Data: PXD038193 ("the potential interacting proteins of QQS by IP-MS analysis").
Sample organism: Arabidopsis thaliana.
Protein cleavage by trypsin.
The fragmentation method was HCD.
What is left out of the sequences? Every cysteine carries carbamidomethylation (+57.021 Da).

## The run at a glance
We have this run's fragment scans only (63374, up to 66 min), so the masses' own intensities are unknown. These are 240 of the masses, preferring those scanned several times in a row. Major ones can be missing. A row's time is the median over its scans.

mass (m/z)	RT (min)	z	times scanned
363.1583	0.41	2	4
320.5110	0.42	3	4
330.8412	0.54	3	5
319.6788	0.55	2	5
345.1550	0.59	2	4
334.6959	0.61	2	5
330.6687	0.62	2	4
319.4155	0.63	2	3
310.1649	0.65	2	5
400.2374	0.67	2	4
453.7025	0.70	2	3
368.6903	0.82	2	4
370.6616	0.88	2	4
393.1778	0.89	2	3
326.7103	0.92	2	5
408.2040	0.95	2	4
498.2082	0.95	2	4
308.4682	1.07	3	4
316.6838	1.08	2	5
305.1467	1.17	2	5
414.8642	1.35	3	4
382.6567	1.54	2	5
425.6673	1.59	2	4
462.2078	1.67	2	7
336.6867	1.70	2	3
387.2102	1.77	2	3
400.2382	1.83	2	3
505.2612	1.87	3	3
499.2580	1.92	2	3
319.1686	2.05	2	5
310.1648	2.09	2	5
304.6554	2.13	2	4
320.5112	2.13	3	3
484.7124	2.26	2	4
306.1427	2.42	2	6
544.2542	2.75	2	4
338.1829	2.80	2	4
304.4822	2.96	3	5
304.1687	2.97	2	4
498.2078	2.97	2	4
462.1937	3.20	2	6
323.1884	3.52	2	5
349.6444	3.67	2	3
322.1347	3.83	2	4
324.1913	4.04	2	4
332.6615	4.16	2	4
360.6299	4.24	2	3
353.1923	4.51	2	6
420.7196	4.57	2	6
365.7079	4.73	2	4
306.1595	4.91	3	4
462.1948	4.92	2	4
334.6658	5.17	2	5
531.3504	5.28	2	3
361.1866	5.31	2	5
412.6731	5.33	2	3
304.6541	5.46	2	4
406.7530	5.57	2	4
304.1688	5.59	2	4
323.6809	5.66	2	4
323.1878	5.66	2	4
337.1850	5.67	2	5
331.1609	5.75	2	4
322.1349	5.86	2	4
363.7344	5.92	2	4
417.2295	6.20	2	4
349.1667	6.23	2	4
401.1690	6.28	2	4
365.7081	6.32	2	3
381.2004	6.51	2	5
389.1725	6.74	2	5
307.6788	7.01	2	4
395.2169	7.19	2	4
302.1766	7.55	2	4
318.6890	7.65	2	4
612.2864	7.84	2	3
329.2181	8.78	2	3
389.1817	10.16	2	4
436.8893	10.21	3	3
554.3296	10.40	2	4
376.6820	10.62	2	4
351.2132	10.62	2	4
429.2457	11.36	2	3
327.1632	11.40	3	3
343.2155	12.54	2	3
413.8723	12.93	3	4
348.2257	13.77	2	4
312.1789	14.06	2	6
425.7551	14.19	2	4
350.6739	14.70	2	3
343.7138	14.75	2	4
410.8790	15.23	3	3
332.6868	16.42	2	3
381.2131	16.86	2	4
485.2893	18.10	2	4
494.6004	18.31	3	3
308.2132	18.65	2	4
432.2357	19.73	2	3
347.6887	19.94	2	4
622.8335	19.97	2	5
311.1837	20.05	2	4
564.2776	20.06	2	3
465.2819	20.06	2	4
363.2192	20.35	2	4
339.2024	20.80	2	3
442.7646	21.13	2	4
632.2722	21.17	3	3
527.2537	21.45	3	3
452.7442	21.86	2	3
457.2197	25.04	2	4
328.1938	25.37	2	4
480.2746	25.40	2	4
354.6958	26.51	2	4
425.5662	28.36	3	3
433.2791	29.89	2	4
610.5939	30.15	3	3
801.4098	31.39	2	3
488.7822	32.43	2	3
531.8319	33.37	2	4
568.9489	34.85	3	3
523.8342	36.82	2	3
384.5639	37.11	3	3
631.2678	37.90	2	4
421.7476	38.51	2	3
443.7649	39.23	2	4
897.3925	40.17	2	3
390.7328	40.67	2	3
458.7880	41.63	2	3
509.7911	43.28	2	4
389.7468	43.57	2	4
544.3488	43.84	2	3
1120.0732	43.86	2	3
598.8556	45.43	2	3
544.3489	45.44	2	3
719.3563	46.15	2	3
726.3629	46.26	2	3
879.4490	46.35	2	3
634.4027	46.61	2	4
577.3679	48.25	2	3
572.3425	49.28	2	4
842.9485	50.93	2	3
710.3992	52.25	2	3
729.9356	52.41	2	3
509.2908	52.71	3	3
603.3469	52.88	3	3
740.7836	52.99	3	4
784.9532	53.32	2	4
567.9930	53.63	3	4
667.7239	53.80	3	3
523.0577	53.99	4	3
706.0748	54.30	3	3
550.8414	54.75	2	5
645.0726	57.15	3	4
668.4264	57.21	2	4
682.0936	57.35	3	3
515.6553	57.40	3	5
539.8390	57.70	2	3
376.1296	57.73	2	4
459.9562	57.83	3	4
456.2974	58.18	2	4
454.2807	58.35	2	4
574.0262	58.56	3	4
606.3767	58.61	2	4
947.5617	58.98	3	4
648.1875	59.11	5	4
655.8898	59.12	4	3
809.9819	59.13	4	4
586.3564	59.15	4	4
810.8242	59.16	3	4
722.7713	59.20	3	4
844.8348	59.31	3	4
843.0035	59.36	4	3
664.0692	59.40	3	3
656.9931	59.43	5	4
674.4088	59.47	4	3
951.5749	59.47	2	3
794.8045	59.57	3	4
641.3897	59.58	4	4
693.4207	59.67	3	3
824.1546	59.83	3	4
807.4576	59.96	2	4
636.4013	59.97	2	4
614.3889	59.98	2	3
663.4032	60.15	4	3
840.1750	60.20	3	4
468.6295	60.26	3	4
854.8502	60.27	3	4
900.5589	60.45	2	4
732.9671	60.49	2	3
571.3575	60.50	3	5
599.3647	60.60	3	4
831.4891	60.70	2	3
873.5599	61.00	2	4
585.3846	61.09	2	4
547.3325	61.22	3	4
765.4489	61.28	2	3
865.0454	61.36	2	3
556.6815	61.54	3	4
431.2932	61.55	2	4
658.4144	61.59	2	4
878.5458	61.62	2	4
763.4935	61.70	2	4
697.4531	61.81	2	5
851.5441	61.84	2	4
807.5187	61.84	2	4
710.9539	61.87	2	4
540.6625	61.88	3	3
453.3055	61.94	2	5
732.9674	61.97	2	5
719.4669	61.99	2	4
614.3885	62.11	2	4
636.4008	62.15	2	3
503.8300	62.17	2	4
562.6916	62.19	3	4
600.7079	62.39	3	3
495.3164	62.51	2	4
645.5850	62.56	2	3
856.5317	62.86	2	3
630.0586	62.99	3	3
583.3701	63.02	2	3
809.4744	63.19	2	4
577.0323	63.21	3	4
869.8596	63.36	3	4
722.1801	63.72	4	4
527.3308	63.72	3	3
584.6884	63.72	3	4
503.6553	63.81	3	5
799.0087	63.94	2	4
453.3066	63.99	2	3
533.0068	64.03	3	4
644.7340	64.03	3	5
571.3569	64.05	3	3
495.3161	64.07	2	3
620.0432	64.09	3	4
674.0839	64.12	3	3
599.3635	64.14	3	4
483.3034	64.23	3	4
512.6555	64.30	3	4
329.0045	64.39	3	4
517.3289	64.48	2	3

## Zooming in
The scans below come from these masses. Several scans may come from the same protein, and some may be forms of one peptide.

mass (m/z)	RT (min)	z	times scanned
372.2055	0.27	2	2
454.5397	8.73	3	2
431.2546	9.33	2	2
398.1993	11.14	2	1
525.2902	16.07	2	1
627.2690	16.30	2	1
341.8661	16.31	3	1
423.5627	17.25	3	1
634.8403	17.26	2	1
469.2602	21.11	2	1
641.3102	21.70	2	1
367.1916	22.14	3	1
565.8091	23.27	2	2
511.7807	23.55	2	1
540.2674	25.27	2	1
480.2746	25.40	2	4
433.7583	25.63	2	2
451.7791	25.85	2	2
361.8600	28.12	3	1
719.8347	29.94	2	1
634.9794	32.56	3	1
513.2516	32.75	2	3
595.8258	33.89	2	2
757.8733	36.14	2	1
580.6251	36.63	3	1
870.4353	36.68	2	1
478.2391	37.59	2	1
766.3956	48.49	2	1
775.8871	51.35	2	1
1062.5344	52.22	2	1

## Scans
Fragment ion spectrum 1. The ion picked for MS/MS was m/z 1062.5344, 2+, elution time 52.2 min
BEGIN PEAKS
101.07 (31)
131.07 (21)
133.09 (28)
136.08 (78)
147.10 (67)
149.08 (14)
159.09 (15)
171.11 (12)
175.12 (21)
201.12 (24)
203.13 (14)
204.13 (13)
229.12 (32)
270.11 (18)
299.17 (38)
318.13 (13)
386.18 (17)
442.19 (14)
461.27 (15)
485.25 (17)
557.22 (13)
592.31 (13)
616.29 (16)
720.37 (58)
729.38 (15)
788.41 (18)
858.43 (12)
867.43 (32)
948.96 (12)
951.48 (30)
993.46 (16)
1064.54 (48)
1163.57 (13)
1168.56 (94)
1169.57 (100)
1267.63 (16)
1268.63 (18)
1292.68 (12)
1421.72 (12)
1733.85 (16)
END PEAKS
Putative peptide: VAQWMLQVPGATSYMGSIGK (almost certain, 99%)
Source protein: Adenosine kinase 1 (ADK1, Q9SF85)
Peak assignments: 101.07 Imm-Q, 136.08 Imm-Y, 159.09 Imm-W, 171.11 b2, 204.13 y2, 299.17 b3, 386.18 int AQW, 461.27 y5, 485.25 b4, 592.31 y6, 616.29 b5, 729.38 b6, 1168.56 y12, 1169.57 y12 13C, 1267.63 y13, 1268.63 y13 13C

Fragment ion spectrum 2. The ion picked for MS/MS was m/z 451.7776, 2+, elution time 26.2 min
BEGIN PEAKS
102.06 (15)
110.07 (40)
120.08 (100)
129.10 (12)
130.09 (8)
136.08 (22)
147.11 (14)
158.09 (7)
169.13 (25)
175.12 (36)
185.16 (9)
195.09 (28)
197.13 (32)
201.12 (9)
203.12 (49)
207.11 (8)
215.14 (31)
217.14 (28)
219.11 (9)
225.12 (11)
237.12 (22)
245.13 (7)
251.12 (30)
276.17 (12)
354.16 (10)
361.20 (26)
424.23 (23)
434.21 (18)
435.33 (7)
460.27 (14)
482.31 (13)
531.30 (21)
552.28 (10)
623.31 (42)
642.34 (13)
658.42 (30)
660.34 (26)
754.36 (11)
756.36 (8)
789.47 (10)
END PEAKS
Putative peptide: IMATVIVR (highly likely, 90%)
Source protein: Vacuolar protein sorting-associated protein 35A (VPS35A, Q7X659)
Peak assignments: 158.09 y1-NH3, 175.12 y1, 217.14 a2, 245.13 b2, 658.42 y6, 789.47 y7

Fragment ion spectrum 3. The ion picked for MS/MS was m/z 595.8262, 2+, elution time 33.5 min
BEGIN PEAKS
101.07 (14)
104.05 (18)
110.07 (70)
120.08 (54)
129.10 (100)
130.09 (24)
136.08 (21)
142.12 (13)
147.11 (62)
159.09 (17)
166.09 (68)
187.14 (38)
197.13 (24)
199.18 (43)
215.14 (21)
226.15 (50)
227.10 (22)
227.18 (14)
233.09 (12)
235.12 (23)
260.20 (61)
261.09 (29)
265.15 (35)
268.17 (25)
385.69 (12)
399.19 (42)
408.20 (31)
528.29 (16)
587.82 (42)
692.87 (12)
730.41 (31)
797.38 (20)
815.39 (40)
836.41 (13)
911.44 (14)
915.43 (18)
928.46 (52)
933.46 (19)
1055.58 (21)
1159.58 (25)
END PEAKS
Putative peptide: LLQNAEFDIK (more likely than not, 75%); or another sequence or form (less likely, 25%)
Source protein: Importin subunit alpha-2 (IMPA2, F4JL11) (or a close relative), if the peptide is right
Peak assignments: 101.07 Imm-Q, 120.08 Imm-F, 129.10 y1-H2O, 130.09 y1-NH3, 147.11 y1, 199.18 a2, 227.18 b2, 260.20 y2, 836.41 y7

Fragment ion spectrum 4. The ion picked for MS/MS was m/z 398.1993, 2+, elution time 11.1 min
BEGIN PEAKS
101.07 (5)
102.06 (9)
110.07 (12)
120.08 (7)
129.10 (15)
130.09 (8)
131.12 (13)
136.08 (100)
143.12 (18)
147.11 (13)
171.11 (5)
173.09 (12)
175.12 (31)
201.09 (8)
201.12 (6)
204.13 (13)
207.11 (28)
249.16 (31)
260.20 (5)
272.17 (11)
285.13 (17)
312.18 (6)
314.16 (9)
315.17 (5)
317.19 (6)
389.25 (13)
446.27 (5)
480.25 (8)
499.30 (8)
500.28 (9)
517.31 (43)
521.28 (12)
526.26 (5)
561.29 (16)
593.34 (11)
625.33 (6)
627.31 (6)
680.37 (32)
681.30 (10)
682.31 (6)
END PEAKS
Putative peptide: AYDLEGK (highly likely, 85%); or another sequence or form (less likely, 15%)
Source protein: Formate dehydrogenase, chloroplastic/mitochondrial (FDH1, Q9S7E4)
Peak assignments: 102.06 Imm-E, 129.10 y1-H2O, 130.09 y1-NH3, 136.08 Imm-Y, 147.11 y1, 204.13 y2, 207.11 a2, 315.17 y3-H2O, 446.27 y4, 561.29 y5

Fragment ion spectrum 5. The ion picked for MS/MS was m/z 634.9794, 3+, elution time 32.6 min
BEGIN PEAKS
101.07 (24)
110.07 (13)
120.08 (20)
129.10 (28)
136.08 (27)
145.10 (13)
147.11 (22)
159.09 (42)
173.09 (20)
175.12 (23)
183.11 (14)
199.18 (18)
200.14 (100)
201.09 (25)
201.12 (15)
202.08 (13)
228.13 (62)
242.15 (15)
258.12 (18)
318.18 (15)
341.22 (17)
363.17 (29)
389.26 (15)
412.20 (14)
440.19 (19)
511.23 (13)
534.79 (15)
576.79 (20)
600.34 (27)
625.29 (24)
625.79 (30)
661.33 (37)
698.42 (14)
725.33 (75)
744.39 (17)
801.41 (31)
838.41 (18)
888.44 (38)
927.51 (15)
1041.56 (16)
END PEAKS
Putative peptide: EAAWAISNATSGGSPDQIK (highly likely, 90%)
Source protein: Importin subunit alpha-2 (IMPA2, F4JL11)
Peak assignments: 101.07 Imm-Q, 129.10 y1-H2O, 147.11 y1, 159.09 Imm-W, 173.09 a2, 201.09 b2, 202.08 int SGG, 440.19 b4-H2O, 511.23 b5-H2O, 600.34 y5, 744.39 y7, 801.41 y8, 888.44 y9

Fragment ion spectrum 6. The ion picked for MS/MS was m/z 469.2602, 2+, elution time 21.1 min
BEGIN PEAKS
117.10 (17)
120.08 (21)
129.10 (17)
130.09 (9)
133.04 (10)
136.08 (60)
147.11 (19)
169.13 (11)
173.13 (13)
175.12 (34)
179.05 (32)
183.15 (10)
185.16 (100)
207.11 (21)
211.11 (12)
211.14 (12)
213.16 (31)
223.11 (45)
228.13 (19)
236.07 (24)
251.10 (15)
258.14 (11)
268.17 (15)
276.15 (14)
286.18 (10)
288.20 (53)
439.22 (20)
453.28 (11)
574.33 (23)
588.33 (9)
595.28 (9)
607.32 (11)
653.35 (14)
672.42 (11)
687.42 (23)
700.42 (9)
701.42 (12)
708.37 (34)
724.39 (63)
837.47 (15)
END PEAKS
Putative peptide: SYLAQVTR (about even, 50%); or another sequence or form (about even, 50%)
Peak assignments: 136.08 Imm-Y, 175.12 y1, 223.11 a2, 251.10 b2, 574.33 y5, 687.42 y6

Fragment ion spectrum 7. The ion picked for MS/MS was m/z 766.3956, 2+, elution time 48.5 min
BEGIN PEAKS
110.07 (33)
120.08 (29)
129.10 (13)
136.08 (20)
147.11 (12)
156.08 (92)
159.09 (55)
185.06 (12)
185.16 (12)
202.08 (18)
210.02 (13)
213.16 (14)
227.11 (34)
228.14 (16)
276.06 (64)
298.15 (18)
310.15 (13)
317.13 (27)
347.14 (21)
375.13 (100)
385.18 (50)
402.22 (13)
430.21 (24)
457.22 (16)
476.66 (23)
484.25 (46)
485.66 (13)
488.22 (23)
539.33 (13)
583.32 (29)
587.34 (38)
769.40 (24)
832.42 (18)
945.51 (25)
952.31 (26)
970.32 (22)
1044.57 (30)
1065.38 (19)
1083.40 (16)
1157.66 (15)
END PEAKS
Putative peptide: CDVIVINMPLTEK (almost certain, 99%)
Source protein: Formate dehydrogenase, chloroplastic/mitochondrial (FDH1, Q9S7E4)
Peak assignments: 129.10 y1-H2O, 147.11 y1, 276.06 b2, 347.14 a3, 375.13 b3, 488.22 b4, 832.42 y7, 945.51 y8, 1044.57 y9, 1157.66 y10

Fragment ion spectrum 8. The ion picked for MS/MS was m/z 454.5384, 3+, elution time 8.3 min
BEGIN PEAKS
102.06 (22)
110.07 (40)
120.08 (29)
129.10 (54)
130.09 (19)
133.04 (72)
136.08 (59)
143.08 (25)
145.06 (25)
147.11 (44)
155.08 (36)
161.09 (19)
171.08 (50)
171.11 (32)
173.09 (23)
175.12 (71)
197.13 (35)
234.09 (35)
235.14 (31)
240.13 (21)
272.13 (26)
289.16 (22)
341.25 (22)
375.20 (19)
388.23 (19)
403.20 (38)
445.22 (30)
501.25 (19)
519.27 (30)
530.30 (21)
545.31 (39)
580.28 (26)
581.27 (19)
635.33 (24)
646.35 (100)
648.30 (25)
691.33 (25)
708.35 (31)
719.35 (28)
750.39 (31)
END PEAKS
Putative peptide: EACGGHGYAAVNR (almost certain, 99%)
Source protein: Acyl-coenzyme A oxidase 2, peroxisomal (ACX2, O65201)
Peak assignments: 102.06 a1, 110.07 Imm-H, 133.04 Imm-C(cam), 136.08 Imm-Y, 173.09 a2, 175.12 y1, 272.13 y2-NH3, 289.16 y2, 388.23 y3, 501.25 y10^2+, 530.30 y5, 581.27 y11^2+, 750.39 y7

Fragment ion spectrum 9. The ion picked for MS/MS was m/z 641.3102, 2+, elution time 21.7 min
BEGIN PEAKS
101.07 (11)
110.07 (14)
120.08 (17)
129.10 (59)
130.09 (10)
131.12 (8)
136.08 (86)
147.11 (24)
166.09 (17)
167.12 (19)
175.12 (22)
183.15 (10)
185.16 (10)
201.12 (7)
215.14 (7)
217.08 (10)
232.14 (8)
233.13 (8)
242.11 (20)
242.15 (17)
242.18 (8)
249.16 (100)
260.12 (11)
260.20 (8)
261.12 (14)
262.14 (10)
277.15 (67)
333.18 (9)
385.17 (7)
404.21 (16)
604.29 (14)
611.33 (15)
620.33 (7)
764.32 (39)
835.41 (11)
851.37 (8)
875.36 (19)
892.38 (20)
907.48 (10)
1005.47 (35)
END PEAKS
Putative peptide: LYLQCAEAADK (almost certain, 99%)
Source protein: Vacuolar protein sorting-associated protein 35A (VPS35A, Q7X659)
Peak assignments: 101.07 Imm-Q, 129.10 y1-H2O, 130.09 y1-NH3, 136.08 Imm-Y, 147.11 y1, 242.15 int LQ, 249.16 a2, 262.14 y2, 277.15 b2, 333.18 y3, 404.21 y4, 604.29 y6, 764.32 y7, 875.36 y8-NH3, 892.38 y8, 1005.47 y9

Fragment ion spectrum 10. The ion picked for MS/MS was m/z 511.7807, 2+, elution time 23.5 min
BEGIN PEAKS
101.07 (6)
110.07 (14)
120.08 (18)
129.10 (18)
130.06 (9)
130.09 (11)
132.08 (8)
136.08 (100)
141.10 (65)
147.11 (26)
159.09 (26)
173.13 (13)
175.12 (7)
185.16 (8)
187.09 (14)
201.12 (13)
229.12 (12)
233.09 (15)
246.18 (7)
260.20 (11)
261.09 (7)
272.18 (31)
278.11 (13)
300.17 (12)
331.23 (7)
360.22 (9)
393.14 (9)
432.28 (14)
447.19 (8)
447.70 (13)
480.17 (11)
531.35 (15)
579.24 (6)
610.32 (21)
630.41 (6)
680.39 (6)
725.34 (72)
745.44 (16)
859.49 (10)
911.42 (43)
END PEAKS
Putative peptide: YNDVVTALK (almost certain, 99%)
Source protein: Vacuolar protein sorting-associated protein 35A (VPS35A, Q7X659)
Peak assignments: 129.10 y1-H2O, 130.09 y1-NH3, 136.08 Imm-Y, 147.11 y1, 260.20 y2, 261.09 b2-NH3, 278.11 b2, 331.23 y3, 393.14 b3, 432.28 y4, 531.35 y5, 630.41 y6, 745.44 y7, 859.49 y8

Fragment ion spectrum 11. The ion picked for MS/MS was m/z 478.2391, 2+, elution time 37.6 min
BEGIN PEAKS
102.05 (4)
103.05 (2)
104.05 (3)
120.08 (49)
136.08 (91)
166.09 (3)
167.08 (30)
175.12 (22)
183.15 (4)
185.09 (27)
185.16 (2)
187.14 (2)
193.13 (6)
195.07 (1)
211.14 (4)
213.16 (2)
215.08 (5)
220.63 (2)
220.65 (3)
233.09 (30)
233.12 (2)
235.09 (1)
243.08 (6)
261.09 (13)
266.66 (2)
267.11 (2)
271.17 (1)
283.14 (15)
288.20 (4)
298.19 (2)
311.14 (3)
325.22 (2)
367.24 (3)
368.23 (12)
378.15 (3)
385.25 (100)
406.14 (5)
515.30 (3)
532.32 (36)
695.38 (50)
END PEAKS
Putative peptide: EMYFPIR (almost certain, 99%)
Source protein: Large ribosomal subunit protein uL29z (RPL35A, Q9SF53) (or a close relative)
Peak assignments: 102.05 a1, 104.05 Imm-M, 120.08 Imm-F, 136.08 Imm-Y, 175.12 y1, 183.15 int PI-CO, 211.14 int PI, 233.09 a2, 243.08 b2-H2O, 261.09 b2, 266.66 y4^2+, 271.17 y2-NH3, 283.14 int YF-CO, 288.20 y2, 311.14 int YF, 367.24 y3-H2O, 368.23 y3-NH3, 385.25 y3, 406.14 b3-H2O, 515.30 y4-NH3, 532.32 y4, 695.38 y5

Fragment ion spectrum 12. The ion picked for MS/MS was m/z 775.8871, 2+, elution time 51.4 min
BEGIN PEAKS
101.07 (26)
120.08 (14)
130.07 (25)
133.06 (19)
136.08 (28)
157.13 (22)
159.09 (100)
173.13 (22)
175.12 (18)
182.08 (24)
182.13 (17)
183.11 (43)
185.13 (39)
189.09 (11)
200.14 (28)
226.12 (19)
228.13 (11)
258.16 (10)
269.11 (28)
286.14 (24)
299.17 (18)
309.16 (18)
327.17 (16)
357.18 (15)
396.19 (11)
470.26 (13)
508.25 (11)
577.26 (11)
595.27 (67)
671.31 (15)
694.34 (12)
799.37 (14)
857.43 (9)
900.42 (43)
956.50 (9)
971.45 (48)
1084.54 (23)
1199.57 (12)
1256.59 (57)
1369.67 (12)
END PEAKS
Compared with scan 1, this peptide measures about 573.29 Da lighter. The peaks in common include that scan's b3. Moved by the same mass: that scan's y12 to 595.27 (y6 here), y13 to 694.34 (y7 here).
Putative peptide: VAQWMLQVPGATSY (highly likely, 90%)
Source protein: Adenosine kinase 1 (ADK1, Q9SF85)
Peak assignments: 101.07 Imm-Q, 136.08 Imm-Y, 159.09 Imm-W, 182.08 y1, 226.12 int PGA, 269.11 y2, 299.17 b3, 327.17 int PGAT, 577.26 y6-H2O, 595.27 y6, 694.34 y7, 857.43 b7, 956.50 b8

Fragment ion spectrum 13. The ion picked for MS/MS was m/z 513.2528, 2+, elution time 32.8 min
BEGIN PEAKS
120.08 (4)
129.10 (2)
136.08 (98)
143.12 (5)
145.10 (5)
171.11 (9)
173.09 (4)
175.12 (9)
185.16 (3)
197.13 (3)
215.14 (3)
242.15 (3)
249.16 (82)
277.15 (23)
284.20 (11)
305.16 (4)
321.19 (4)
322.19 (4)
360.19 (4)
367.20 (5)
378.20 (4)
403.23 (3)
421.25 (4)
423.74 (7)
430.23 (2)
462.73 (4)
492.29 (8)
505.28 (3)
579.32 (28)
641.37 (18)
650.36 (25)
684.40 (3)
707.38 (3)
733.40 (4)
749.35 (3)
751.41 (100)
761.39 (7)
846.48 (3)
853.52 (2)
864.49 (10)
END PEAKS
Putative peptide: YLYFYEK (about even, 55%); or another sequence or form (about even, 45%)
Source protein: Vacuolar protein sorting-associated protein 35A (VPS35A, Q7X659), if the peptide is right
Peak assignments: 120.08 Imm-F, 129.10 y1-H2O, 136.08 Imm-Y, 249.16 a2, 277.15 b2, 749.35 y5

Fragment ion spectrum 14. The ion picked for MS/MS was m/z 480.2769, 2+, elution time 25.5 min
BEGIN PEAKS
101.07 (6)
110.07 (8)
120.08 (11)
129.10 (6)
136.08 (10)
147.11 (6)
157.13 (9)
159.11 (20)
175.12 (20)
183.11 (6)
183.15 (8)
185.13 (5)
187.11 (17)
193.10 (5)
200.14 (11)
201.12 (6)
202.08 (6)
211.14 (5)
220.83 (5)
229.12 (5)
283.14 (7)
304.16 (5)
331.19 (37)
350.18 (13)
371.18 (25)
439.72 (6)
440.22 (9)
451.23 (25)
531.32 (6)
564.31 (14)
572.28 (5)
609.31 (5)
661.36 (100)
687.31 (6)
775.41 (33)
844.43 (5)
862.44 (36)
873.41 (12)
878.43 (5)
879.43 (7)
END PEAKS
Putative peptide: LDSIVLGSR (more likely than not, 70%); or SNRARLSR (less likely, 5%); or another sequence or form (less likely, 25%)
Source protein: AT3G03270 protein (HRU1, Q8LFK2), if the peptide is right
Peak assignments (top candidate): 175.12 y1, 201.12 a2, 229.12 b2, 531.32 y5

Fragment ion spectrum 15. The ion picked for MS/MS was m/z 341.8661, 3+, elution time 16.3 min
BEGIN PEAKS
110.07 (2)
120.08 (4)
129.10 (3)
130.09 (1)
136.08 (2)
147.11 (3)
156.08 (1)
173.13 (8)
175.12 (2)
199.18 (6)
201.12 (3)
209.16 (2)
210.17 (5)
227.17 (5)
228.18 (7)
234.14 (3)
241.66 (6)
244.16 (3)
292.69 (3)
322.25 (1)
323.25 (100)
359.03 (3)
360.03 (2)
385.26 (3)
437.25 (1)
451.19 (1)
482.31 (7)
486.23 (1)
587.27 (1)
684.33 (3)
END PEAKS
Putative peptide: LILPTHDSK (highly likely, 90%)
Source protein: Acyl-coenzyme A oxidase 2, peroxisomal (ACX2, O65201)
Peak assignments: 110.07 Imm-H, 129.10 y1-H2O, 130.09 y1-NH3, 147.11 y1, 199.18 a2, 209.16 b2-H2O, 227.17 b2, 234.14 y2, 322.25 b3-H2O, 486.23 y4, 587.27 y5, 684.33 y6

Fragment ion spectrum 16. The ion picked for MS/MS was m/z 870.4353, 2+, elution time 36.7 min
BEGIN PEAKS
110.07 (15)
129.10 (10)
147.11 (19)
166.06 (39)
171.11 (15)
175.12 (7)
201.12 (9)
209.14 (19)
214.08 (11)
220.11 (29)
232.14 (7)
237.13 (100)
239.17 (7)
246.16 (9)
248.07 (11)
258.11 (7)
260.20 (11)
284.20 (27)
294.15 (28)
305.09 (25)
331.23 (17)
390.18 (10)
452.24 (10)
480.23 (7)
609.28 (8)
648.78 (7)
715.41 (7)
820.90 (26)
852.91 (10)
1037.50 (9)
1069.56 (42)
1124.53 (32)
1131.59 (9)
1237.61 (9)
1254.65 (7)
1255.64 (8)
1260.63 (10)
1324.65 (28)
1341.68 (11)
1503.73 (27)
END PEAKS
Putative peptide: VHGWETDDVEQIAIK (almost certain, 99%)
Source protein: Adenosine kinase 1 (ADK1, Q9SF85)
Peak assignments: 110.07 Imm-H, 129.10 y1-H2O, 147.11 y1, 209.14 a2, 237.13 b2, 258.11 int EQ, 260.20 y2, 294.15 b3, 331.23 y3, 452.24 a4, 480.23 b4, 609.28 b5, 648.78 b11^2+, 820.90 y14^2+, 1131.59 y10, 1260.63 y11, 1503.73 y13
Another precursor seems to contribute: VALLSGQPQEGVAIEAR [z=2] - 171.11 b2, 175.12 y1, 246.16 y2, 284.20 b3, 715.41 y7, 1069.56 y10, 1254.65 y12, 1341.68 y13

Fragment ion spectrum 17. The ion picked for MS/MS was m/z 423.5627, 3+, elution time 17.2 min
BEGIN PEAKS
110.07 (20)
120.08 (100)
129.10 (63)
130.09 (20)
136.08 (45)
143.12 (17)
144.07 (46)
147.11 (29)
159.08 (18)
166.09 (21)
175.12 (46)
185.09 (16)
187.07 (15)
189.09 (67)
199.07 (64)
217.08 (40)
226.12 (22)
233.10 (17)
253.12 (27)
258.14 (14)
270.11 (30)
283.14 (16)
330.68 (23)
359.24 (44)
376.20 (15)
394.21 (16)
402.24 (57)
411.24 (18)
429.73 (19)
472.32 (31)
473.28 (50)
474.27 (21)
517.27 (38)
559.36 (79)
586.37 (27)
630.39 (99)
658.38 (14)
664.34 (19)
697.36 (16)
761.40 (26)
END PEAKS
Putative peptide: GKPQPPFDQVR (almost certain, 99%)
Source protein: Importin subunit alpha-2 (IMPA2, F4JL11)
Peak assignments: 120.08 Imm-F, 175.12 y1, 394.21 b4-NH3, 402.24 y3, 411.24 b4, 429.73 y7^2+, 517.27 y4, 664.34 y5, 761.40 y6

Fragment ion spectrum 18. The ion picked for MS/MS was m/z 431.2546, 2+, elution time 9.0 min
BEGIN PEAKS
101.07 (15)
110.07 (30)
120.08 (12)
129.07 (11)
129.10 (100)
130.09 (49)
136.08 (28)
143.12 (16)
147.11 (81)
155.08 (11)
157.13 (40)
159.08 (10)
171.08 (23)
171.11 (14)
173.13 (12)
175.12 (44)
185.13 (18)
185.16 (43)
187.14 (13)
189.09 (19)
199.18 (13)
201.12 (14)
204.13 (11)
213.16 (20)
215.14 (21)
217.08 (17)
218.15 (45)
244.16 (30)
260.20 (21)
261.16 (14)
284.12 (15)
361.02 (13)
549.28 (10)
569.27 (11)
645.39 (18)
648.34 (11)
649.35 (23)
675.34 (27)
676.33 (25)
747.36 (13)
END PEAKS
Putative peptide: unknown

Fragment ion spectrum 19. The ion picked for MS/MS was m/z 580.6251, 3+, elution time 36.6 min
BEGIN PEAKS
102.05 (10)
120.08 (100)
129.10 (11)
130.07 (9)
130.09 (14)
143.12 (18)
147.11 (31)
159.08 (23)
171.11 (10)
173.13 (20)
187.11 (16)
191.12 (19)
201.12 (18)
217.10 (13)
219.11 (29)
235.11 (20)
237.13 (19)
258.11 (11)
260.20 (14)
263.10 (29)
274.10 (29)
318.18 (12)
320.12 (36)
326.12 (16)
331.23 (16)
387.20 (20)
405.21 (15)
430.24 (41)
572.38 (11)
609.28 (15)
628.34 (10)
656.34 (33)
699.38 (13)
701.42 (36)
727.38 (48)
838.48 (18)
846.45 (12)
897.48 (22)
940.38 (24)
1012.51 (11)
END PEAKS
The same neutral mass as scan 16, at another charge and at about the same time. Recurring here: scan 16's b2, b5, y1, y2 and y3.
Putative peptide: VHGWETDDVEQIAIK (almost certain, 99%)
Source protein: Adenosine kinase 1 (ADK1, Q9SF85)
Peak assignments: 102.05 Imm-E, 129.10 y1-H2O, 130.09 y1-NH3, 147.11 y1, 237.13 b2, 260.20 y2, 331.23 y3, 572.38 y5, 609.28 b5, 701.42 y6, 940.38 b8

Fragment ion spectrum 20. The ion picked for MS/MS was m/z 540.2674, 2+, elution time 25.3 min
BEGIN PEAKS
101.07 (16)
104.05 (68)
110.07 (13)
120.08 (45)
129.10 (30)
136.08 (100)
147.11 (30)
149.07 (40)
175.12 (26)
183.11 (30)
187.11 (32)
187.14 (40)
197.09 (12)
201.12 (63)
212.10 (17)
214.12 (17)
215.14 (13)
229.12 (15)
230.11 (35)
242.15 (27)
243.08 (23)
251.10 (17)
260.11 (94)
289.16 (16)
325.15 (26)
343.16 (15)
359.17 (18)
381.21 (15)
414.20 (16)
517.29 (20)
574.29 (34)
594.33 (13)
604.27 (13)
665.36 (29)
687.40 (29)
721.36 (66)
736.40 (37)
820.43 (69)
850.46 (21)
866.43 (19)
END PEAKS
Putative peptide: MQVFGVENR (almost certain, 99%)
Source protein: Vacuolar protein sorting-associated protein 35A (VPS35A, Q7X659)
Peak assignments: 101.07 Imm-Q, 104.05 Imm-M, 120.08 Imm-F, 175.12 y1, 243.08 b2-NH3, 260.11 b2, 289.16 y2, 325.15 int VEN-H2O, 343.16 int VEN, 359.17 b3, 574.29 y5, 721.36 y6, 820.43 y7

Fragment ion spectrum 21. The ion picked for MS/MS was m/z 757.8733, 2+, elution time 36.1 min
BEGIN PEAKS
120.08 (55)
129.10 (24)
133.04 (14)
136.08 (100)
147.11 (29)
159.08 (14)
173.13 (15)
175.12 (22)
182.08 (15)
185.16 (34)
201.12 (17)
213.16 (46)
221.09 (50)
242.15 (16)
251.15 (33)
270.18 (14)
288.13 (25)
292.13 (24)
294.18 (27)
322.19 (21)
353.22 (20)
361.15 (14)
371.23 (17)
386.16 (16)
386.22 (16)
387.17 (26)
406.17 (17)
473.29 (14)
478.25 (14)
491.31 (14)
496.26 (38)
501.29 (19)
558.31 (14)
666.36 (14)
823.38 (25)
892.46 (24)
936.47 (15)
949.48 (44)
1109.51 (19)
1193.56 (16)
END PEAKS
Putative peptide: VTYSGAILEVCM(ox)R (highly likely, 90%)
Source protein: Selenoprotein F (AXX17_At1g05200, A0A178W3Q1)
Peak assignments: 133.04 Imm-C(cam), 136.08 Imm-Y, 173.13 a2, 175.12 y1, 201.12 b2, 823.38 y6, 936.47 y7

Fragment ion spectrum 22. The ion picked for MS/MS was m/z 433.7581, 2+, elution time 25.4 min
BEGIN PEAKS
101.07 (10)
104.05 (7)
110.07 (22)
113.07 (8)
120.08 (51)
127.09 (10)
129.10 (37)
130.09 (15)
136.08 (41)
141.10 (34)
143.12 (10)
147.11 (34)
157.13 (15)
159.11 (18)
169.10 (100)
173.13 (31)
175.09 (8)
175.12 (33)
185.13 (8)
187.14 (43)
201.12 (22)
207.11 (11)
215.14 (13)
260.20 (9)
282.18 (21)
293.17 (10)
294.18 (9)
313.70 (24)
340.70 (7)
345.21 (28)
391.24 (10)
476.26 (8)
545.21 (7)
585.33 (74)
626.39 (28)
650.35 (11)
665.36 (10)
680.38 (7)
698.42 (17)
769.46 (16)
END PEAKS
Putative peptide: PALPALER (highly likely, 95%)
Source protein: Importin subunit alpha-2 (IMPA2, F4JL11) (or a close relative)
Peak assignments: 141.10 a2, 169.10 b2, 175.12 y1, 282.18 b3, 293.17 y5^2+, 585.33 y5, 698.42 y6, 769.46 y7

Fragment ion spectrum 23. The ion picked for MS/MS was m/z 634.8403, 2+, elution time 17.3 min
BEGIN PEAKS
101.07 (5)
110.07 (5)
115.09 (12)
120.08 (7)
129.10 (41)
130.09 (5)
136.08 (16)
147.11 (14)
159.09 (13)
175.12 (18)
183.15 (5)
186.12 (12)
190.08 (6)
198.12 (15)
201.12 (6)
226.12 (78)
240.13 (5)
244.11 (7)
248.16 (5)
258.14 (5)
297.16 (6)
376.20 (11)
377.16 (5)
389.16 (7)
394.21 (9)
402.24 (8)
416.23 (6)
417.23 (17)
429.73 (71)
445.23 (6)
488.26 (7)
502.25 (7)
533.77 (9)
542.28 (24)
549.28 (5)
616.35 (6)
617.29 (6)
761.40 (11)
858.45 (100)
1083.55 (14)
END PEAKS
The same neutral mass as scan 17, at another charge and at about the same time. Shared peaks include scan 17's y1, y3, y6 and y7^2+.
Putative peptide: GKPQPPFDQVR (almost certain, 98%)
Source protein: Importin subunit alpha-2 (IMPA2, F4JL11)
Peak assignments: 101.07 Imm-Q, 120.08 Imm-F, 175.12 y1, 186.12 b2, 198.12 int PQ-CO, 226.12 int PQ, 394.21 b4-NH3, 402.24 y3, 429.73 y7^2+, 533.77 y9-NH3^2+, 542.28 y9^2+, 761.40 y6, 858.45 y7, 1083.55 y9

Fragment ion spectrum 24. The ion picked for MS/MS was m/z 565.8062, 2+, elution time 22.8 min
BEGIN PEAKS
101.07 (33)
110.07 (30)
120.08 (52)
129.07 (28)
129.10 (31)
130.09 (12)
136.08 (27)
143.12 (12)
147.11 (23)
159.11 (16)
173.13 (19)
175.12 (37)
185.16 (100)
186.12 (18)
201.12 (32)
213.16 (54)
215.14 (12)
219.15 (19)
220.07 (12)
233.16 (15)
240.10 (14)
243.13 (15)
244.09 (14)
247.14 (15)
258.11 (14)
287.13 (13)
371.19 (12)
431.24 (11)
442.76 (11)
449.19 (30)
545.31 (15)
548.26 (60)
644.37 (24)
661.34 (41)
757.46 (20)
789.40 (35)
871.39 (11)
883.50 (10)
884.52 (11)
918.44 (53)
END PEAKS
Putative peptide: VLEQIVNCR (almost certain, 99%)
Source protein: Vacuolar protein sorting-associated protein 35A (VPS35A, Q7X659)
Peak assignments: 101.07 Imm-Q, 175.12 y1, 185.16 a2, 213.16 b2, 215.14 int LE-CO, 240.10 int EQ-H2O, 243.13 int LE, 258.11 int EQ, 371.19 int LEQ, 449.19 y3, 548.26 y4, 661.34 y5, 789.40 y6, 918.44 y7

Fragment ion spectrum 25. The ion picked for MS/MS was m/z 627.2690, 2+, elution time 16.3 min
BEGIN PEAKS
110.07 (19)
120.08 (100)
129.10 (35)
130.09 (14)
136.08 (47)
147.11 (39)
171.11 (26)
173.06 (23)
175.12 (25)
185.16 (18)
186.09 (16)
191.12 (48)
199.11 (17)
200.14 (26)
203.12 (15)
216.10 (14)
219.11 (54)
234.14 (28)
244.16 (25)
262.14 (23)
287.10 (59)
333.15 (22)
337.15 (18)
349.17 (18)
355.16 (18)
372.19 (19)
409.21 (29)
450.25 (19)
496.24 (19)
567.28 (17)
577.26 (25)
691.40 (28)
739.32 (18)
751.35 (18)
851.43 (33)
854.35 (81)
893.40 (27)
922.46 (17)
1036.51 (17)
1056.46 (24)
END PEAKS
Putative peptide: unassigned

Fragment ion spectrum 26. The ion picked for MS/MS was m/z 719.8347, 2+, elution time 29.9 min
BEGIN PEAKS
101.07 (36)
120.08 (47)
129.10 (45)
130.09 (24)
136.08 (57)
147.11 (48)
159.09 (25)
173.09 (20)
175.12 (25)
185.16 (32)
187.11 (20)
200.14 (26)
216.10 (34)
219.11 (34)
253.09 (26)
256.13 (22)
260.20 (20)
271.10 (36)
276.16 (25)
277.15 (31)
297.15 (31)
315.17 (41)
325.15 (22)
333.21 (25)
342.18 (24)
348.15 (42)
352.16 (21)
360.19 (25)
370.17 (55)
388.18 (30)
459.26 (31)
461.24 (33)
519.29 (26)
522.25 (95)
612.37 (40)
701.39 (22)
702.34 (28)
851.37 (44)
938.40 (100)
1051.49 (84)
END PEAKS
Putative peptide: GGSSVISGCDWSVK (highly likely, 90%)
Source protein: Photosynthetic NDH subunit of subcomplex B 2, chloroplastic (PNSB2, Q94AQ8)
Peak assignments: 129.10 y1-H2O, 130.09 y1-NH3, 147.11 y1, 159.09 Imm-W, 271.10 b4-H2O, 333.21 y3, 360.19 a5, 370.17 b5-H2O, 388.18 b5, 519.29 y4, 851.37 y7, 938.40 y8, 1051.49 y9

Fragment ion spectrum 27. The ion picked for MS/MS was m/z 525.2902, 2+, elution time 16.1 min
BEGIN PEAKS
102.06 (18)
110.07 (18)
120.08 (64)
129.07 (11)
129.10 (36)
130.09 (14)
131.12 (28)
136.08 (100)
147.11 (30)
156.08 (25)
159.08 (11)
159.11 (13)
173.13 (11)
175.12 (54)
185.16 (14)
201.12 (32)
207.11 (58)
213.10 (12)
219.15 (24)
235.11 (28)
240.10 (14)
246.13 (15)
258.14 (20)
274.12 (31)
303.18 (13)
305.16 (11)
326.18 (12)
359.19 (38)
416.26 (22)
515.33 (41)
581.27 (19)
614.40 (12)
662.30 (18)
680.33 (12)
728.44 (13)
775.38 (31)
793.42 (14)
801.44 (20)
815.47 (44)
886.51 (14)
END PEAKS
Putative peptide: YASNVVIQR (almost certain, 99%)
Source protein: Adenosine kinase 1 (ADK1, Q9SF85) (or a close relative)
Peak assignments: 136.08 Imm-Y, 175.12 y1, 207.11 a2, 235.11 b2, 303.18 y2, 416.26 y3, 515.33 y4, 614.40 y5, 728.44 y6, 815.47 y7, 886.51 y8

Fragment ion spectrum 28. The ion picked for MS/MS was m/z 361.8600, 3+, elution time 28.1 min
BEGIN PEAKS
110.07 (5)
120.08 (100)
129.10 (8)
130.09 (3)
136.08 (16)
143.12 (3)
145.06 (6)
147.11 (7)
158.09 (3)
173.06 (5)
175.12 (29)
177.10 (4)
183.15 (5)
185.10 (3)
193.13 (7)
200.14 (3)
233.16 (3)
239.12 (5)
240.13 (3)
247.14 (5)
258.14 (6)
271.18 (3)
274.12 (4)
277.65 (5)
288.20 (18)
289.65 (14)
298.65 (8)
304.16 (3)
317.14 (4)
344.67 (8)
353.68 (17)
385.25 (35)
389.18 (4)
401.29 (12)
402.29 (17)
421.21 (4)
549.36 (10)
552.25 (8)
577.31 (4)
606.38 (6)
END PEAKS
Compared with scan 11, the neutral mass is about 128.09 Da heavier. Shared peaks include that scan's y1, y2 and y3. Shifted by that mass: scan 11's b2 to 389.18 (b3 here).
Putative peptide: KEMYFPIR (almost certain, 99%)
Source protein: Large ribosomal subunit protein uL29z (RPL35A, Q9SF53) (or a close relative)
Peak assignments: 120.08 Imm-F, 136.08 Imm-Y, 158.09 y1-NH3, 175.12 y1, 193.13 y3^2+, 240.13 b2-H2O, 258.14 b2, 271.18 y2-NH3, 288.20 y2, 385.25 y3, 389.18 b3, 552.25 b4

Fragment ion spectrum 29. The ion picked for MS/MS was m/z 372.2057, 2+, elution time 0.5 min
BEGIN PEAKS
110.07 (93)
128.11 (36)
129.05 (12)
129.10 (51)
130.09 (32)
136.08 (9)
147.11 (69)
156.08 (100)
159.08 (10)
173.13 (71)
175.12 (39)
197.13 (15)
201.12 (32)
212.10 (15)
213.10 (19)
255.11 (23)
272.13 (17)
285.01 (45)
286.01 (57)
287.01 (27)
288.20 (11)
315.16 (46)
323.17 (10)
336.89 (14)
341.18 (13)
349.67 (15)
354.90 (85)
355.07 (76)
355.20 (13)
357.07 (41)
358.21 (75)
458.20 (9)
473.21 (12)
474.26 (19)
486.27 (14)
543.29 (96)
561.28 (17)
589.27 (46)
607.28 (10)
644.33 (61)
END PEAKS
Putative peptide: VTGGAPNK (almost certain, 99%)
Source protein: Large ribosomal subunit protein uL29z (RPL35A, Q9SF53) (or a close relative)
Peak assignments: 129.10 y1-H2O, 130.09 y1-NH3, 147.11 y1, 173.13 a2, 201.12 b2, 341.18 y3-NH3, 358.21 y3, 486.27 y5, 543.29 y6, 644.33 y7

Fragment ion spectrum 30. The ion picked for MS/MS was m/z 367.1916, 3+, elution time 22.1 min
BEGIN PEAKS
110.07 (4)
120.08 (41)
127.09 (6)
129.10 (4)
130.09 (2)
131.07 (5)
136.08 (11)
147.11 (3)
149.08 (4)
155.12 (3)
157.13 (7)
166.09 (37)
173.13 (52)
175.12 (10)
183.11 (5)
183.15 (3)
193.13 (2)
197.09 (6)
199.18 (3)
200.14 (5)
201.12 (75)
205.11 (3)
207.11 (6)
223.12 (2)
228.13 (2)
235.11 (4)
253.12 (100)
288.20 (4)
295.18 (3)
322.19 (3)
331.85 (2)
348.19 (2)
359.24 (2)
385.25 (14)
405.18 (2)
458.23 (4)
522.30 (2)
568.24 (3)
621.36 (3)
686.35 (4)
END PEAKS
Relative to scan 28, the neutral mass is about 15.99 Da heavier. The peaks in common include that scan's y1, y2, y3 and y3^2+. Shifted by that mass: scan 28's b3 to 405.18, b4 to 568.24.
Putative peptide: KEM(ox)YFPIR (highly likely, 95%)
Source protein: Large ribosomal subunit protein uL29z (RPL35A, Q9SF53) (or a close relative)
Peak assignments: 120.08 Imm-F, 136.08 Imm-Y, 175.12 y1, 193.13 y3^2+, 288.20 y2, 348.19 y5^2+, 385.25 y3, 405.18 b3, 568.24 b4

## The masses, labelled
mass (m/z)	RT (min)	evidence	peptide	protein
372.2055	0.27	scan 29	VTGGAPNK	RPL35A (or a close relative)
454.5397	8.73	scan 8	EACGGHGYAAVNR	ACX2
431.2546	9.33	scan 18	unlabelled	-
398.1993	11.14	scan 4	AYDLEGK	FDH1
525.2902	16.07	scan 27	YASNVVIQR	ADK1 (or a close relative)
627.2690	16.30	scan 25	unlabelled	-
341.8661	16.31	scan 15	LILPTHDSK	ACX2
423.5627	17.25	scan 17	GKPQPPFDQVR	IMPA2
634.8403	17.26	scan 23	GKPQPPFDQVR	IMPA2
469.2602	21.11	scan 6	SYLAQVTR (uncertain)	-
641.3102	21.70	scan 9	LYLQCAEAADK	VPS35A
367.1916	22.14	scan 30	KEM(ox)YFPIR	RPL35A (or a close relative)
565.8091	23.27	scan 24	VLEQIVNCR	VPS35A
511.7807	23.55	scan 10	YNDVVTALK	VPS35A
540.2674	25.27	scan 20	MQVFGVENR	VPS35A
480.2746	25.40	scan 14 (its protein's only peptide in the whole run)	LDSIVLGSR (uncertain)	HRU1, if the peptide is right (rests on one peptide)
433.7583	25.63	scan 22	PALPALER	IMPA2 (or a close relative)
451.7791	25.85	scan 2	IMATVIVR	VPS35A
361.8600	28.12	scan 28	KEMYFPIR	RPL35A (or a close relative)
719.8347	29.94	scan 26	GGSSVISGCDWSVK	PNSB2
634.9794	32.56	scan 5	EAAWAISNATSGGSPDQIK	IMPA2
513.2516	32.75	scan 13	YLYFYEK (uncertain)	VPS35A, if the peptide is right
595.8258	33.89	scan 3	LLQNAEFDIK (uncertain)	IMPA2 (or a close relative), if the peptide is right
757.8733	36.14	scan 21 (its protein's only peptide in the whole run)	VTYSGAILEVCM(ox)R	Selenoprotein F (A0A178W3Q1) (rests on one peptide)
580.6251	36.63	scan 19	VHGWETDDVEQIAIK	ADK1
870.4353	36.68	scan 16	VHGWETDDVEQIAIK	ADK1
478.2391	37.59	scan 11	EMYFPIR	RPL35A (or a close relative)
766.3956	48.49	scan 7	CDVIVINMPLTEK	FDH1
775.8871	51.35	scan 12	VAQWMLQVPGATSY	ADK1
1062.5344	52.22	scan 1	VAQWMLQVPGATSYMGSIGK	ADK1

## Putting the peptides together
- Scans 1, 12, 16, 19 and 27: 4 peptides of Adenosine kinase 1 (ADK1, Q9SF85). These scans cover residues 73-92, 232-246 and 324-332 of its 344 residues. 1 of the peptides could also come from a close relative.
- Scans 2, 9, 10, 20 and 24: 5 peptides of Vacuolar protein sorting-associated protein 35A (VPS35A, Q7X659). These scans cover residues 242-250, 403-411, 429-436, 579-589 and 631-639 of its 787 residues. Scan 13 may belong here too.
- Scans 4 and 7: 2 peptides of Formate dehydrogenase, chloroplastic/mitochondrial (FDH1, Q9S7E4). These scans cover residues 192-198 and 254-266 of its 384 residues.
- Scans 5, 17, 22 and 23: 3 peptides of Importin subunit alpha-2 (IMPA2, F4JL11). These scans cover residues 236-254 and 393-411 of its 535 residues. 1 of the peptides could also come from a close relative. Scan 3 may belong here too.
- Scans 8 and 15: 2 peptides of Acyl-coenzyme A oxidase 2, peroxisomal (ACX2, O65201). These scans cover residues 240-248 and 448-460 of its 692 residues.
- Scans 11, 28, 29 and 30: 3 peptides of Large ribosomal subunit protein uL29z (RPL35A, Q9SF53). These scans cover residues 36-43 and 110-117 of its 123 residues. Each could also come from a close relative.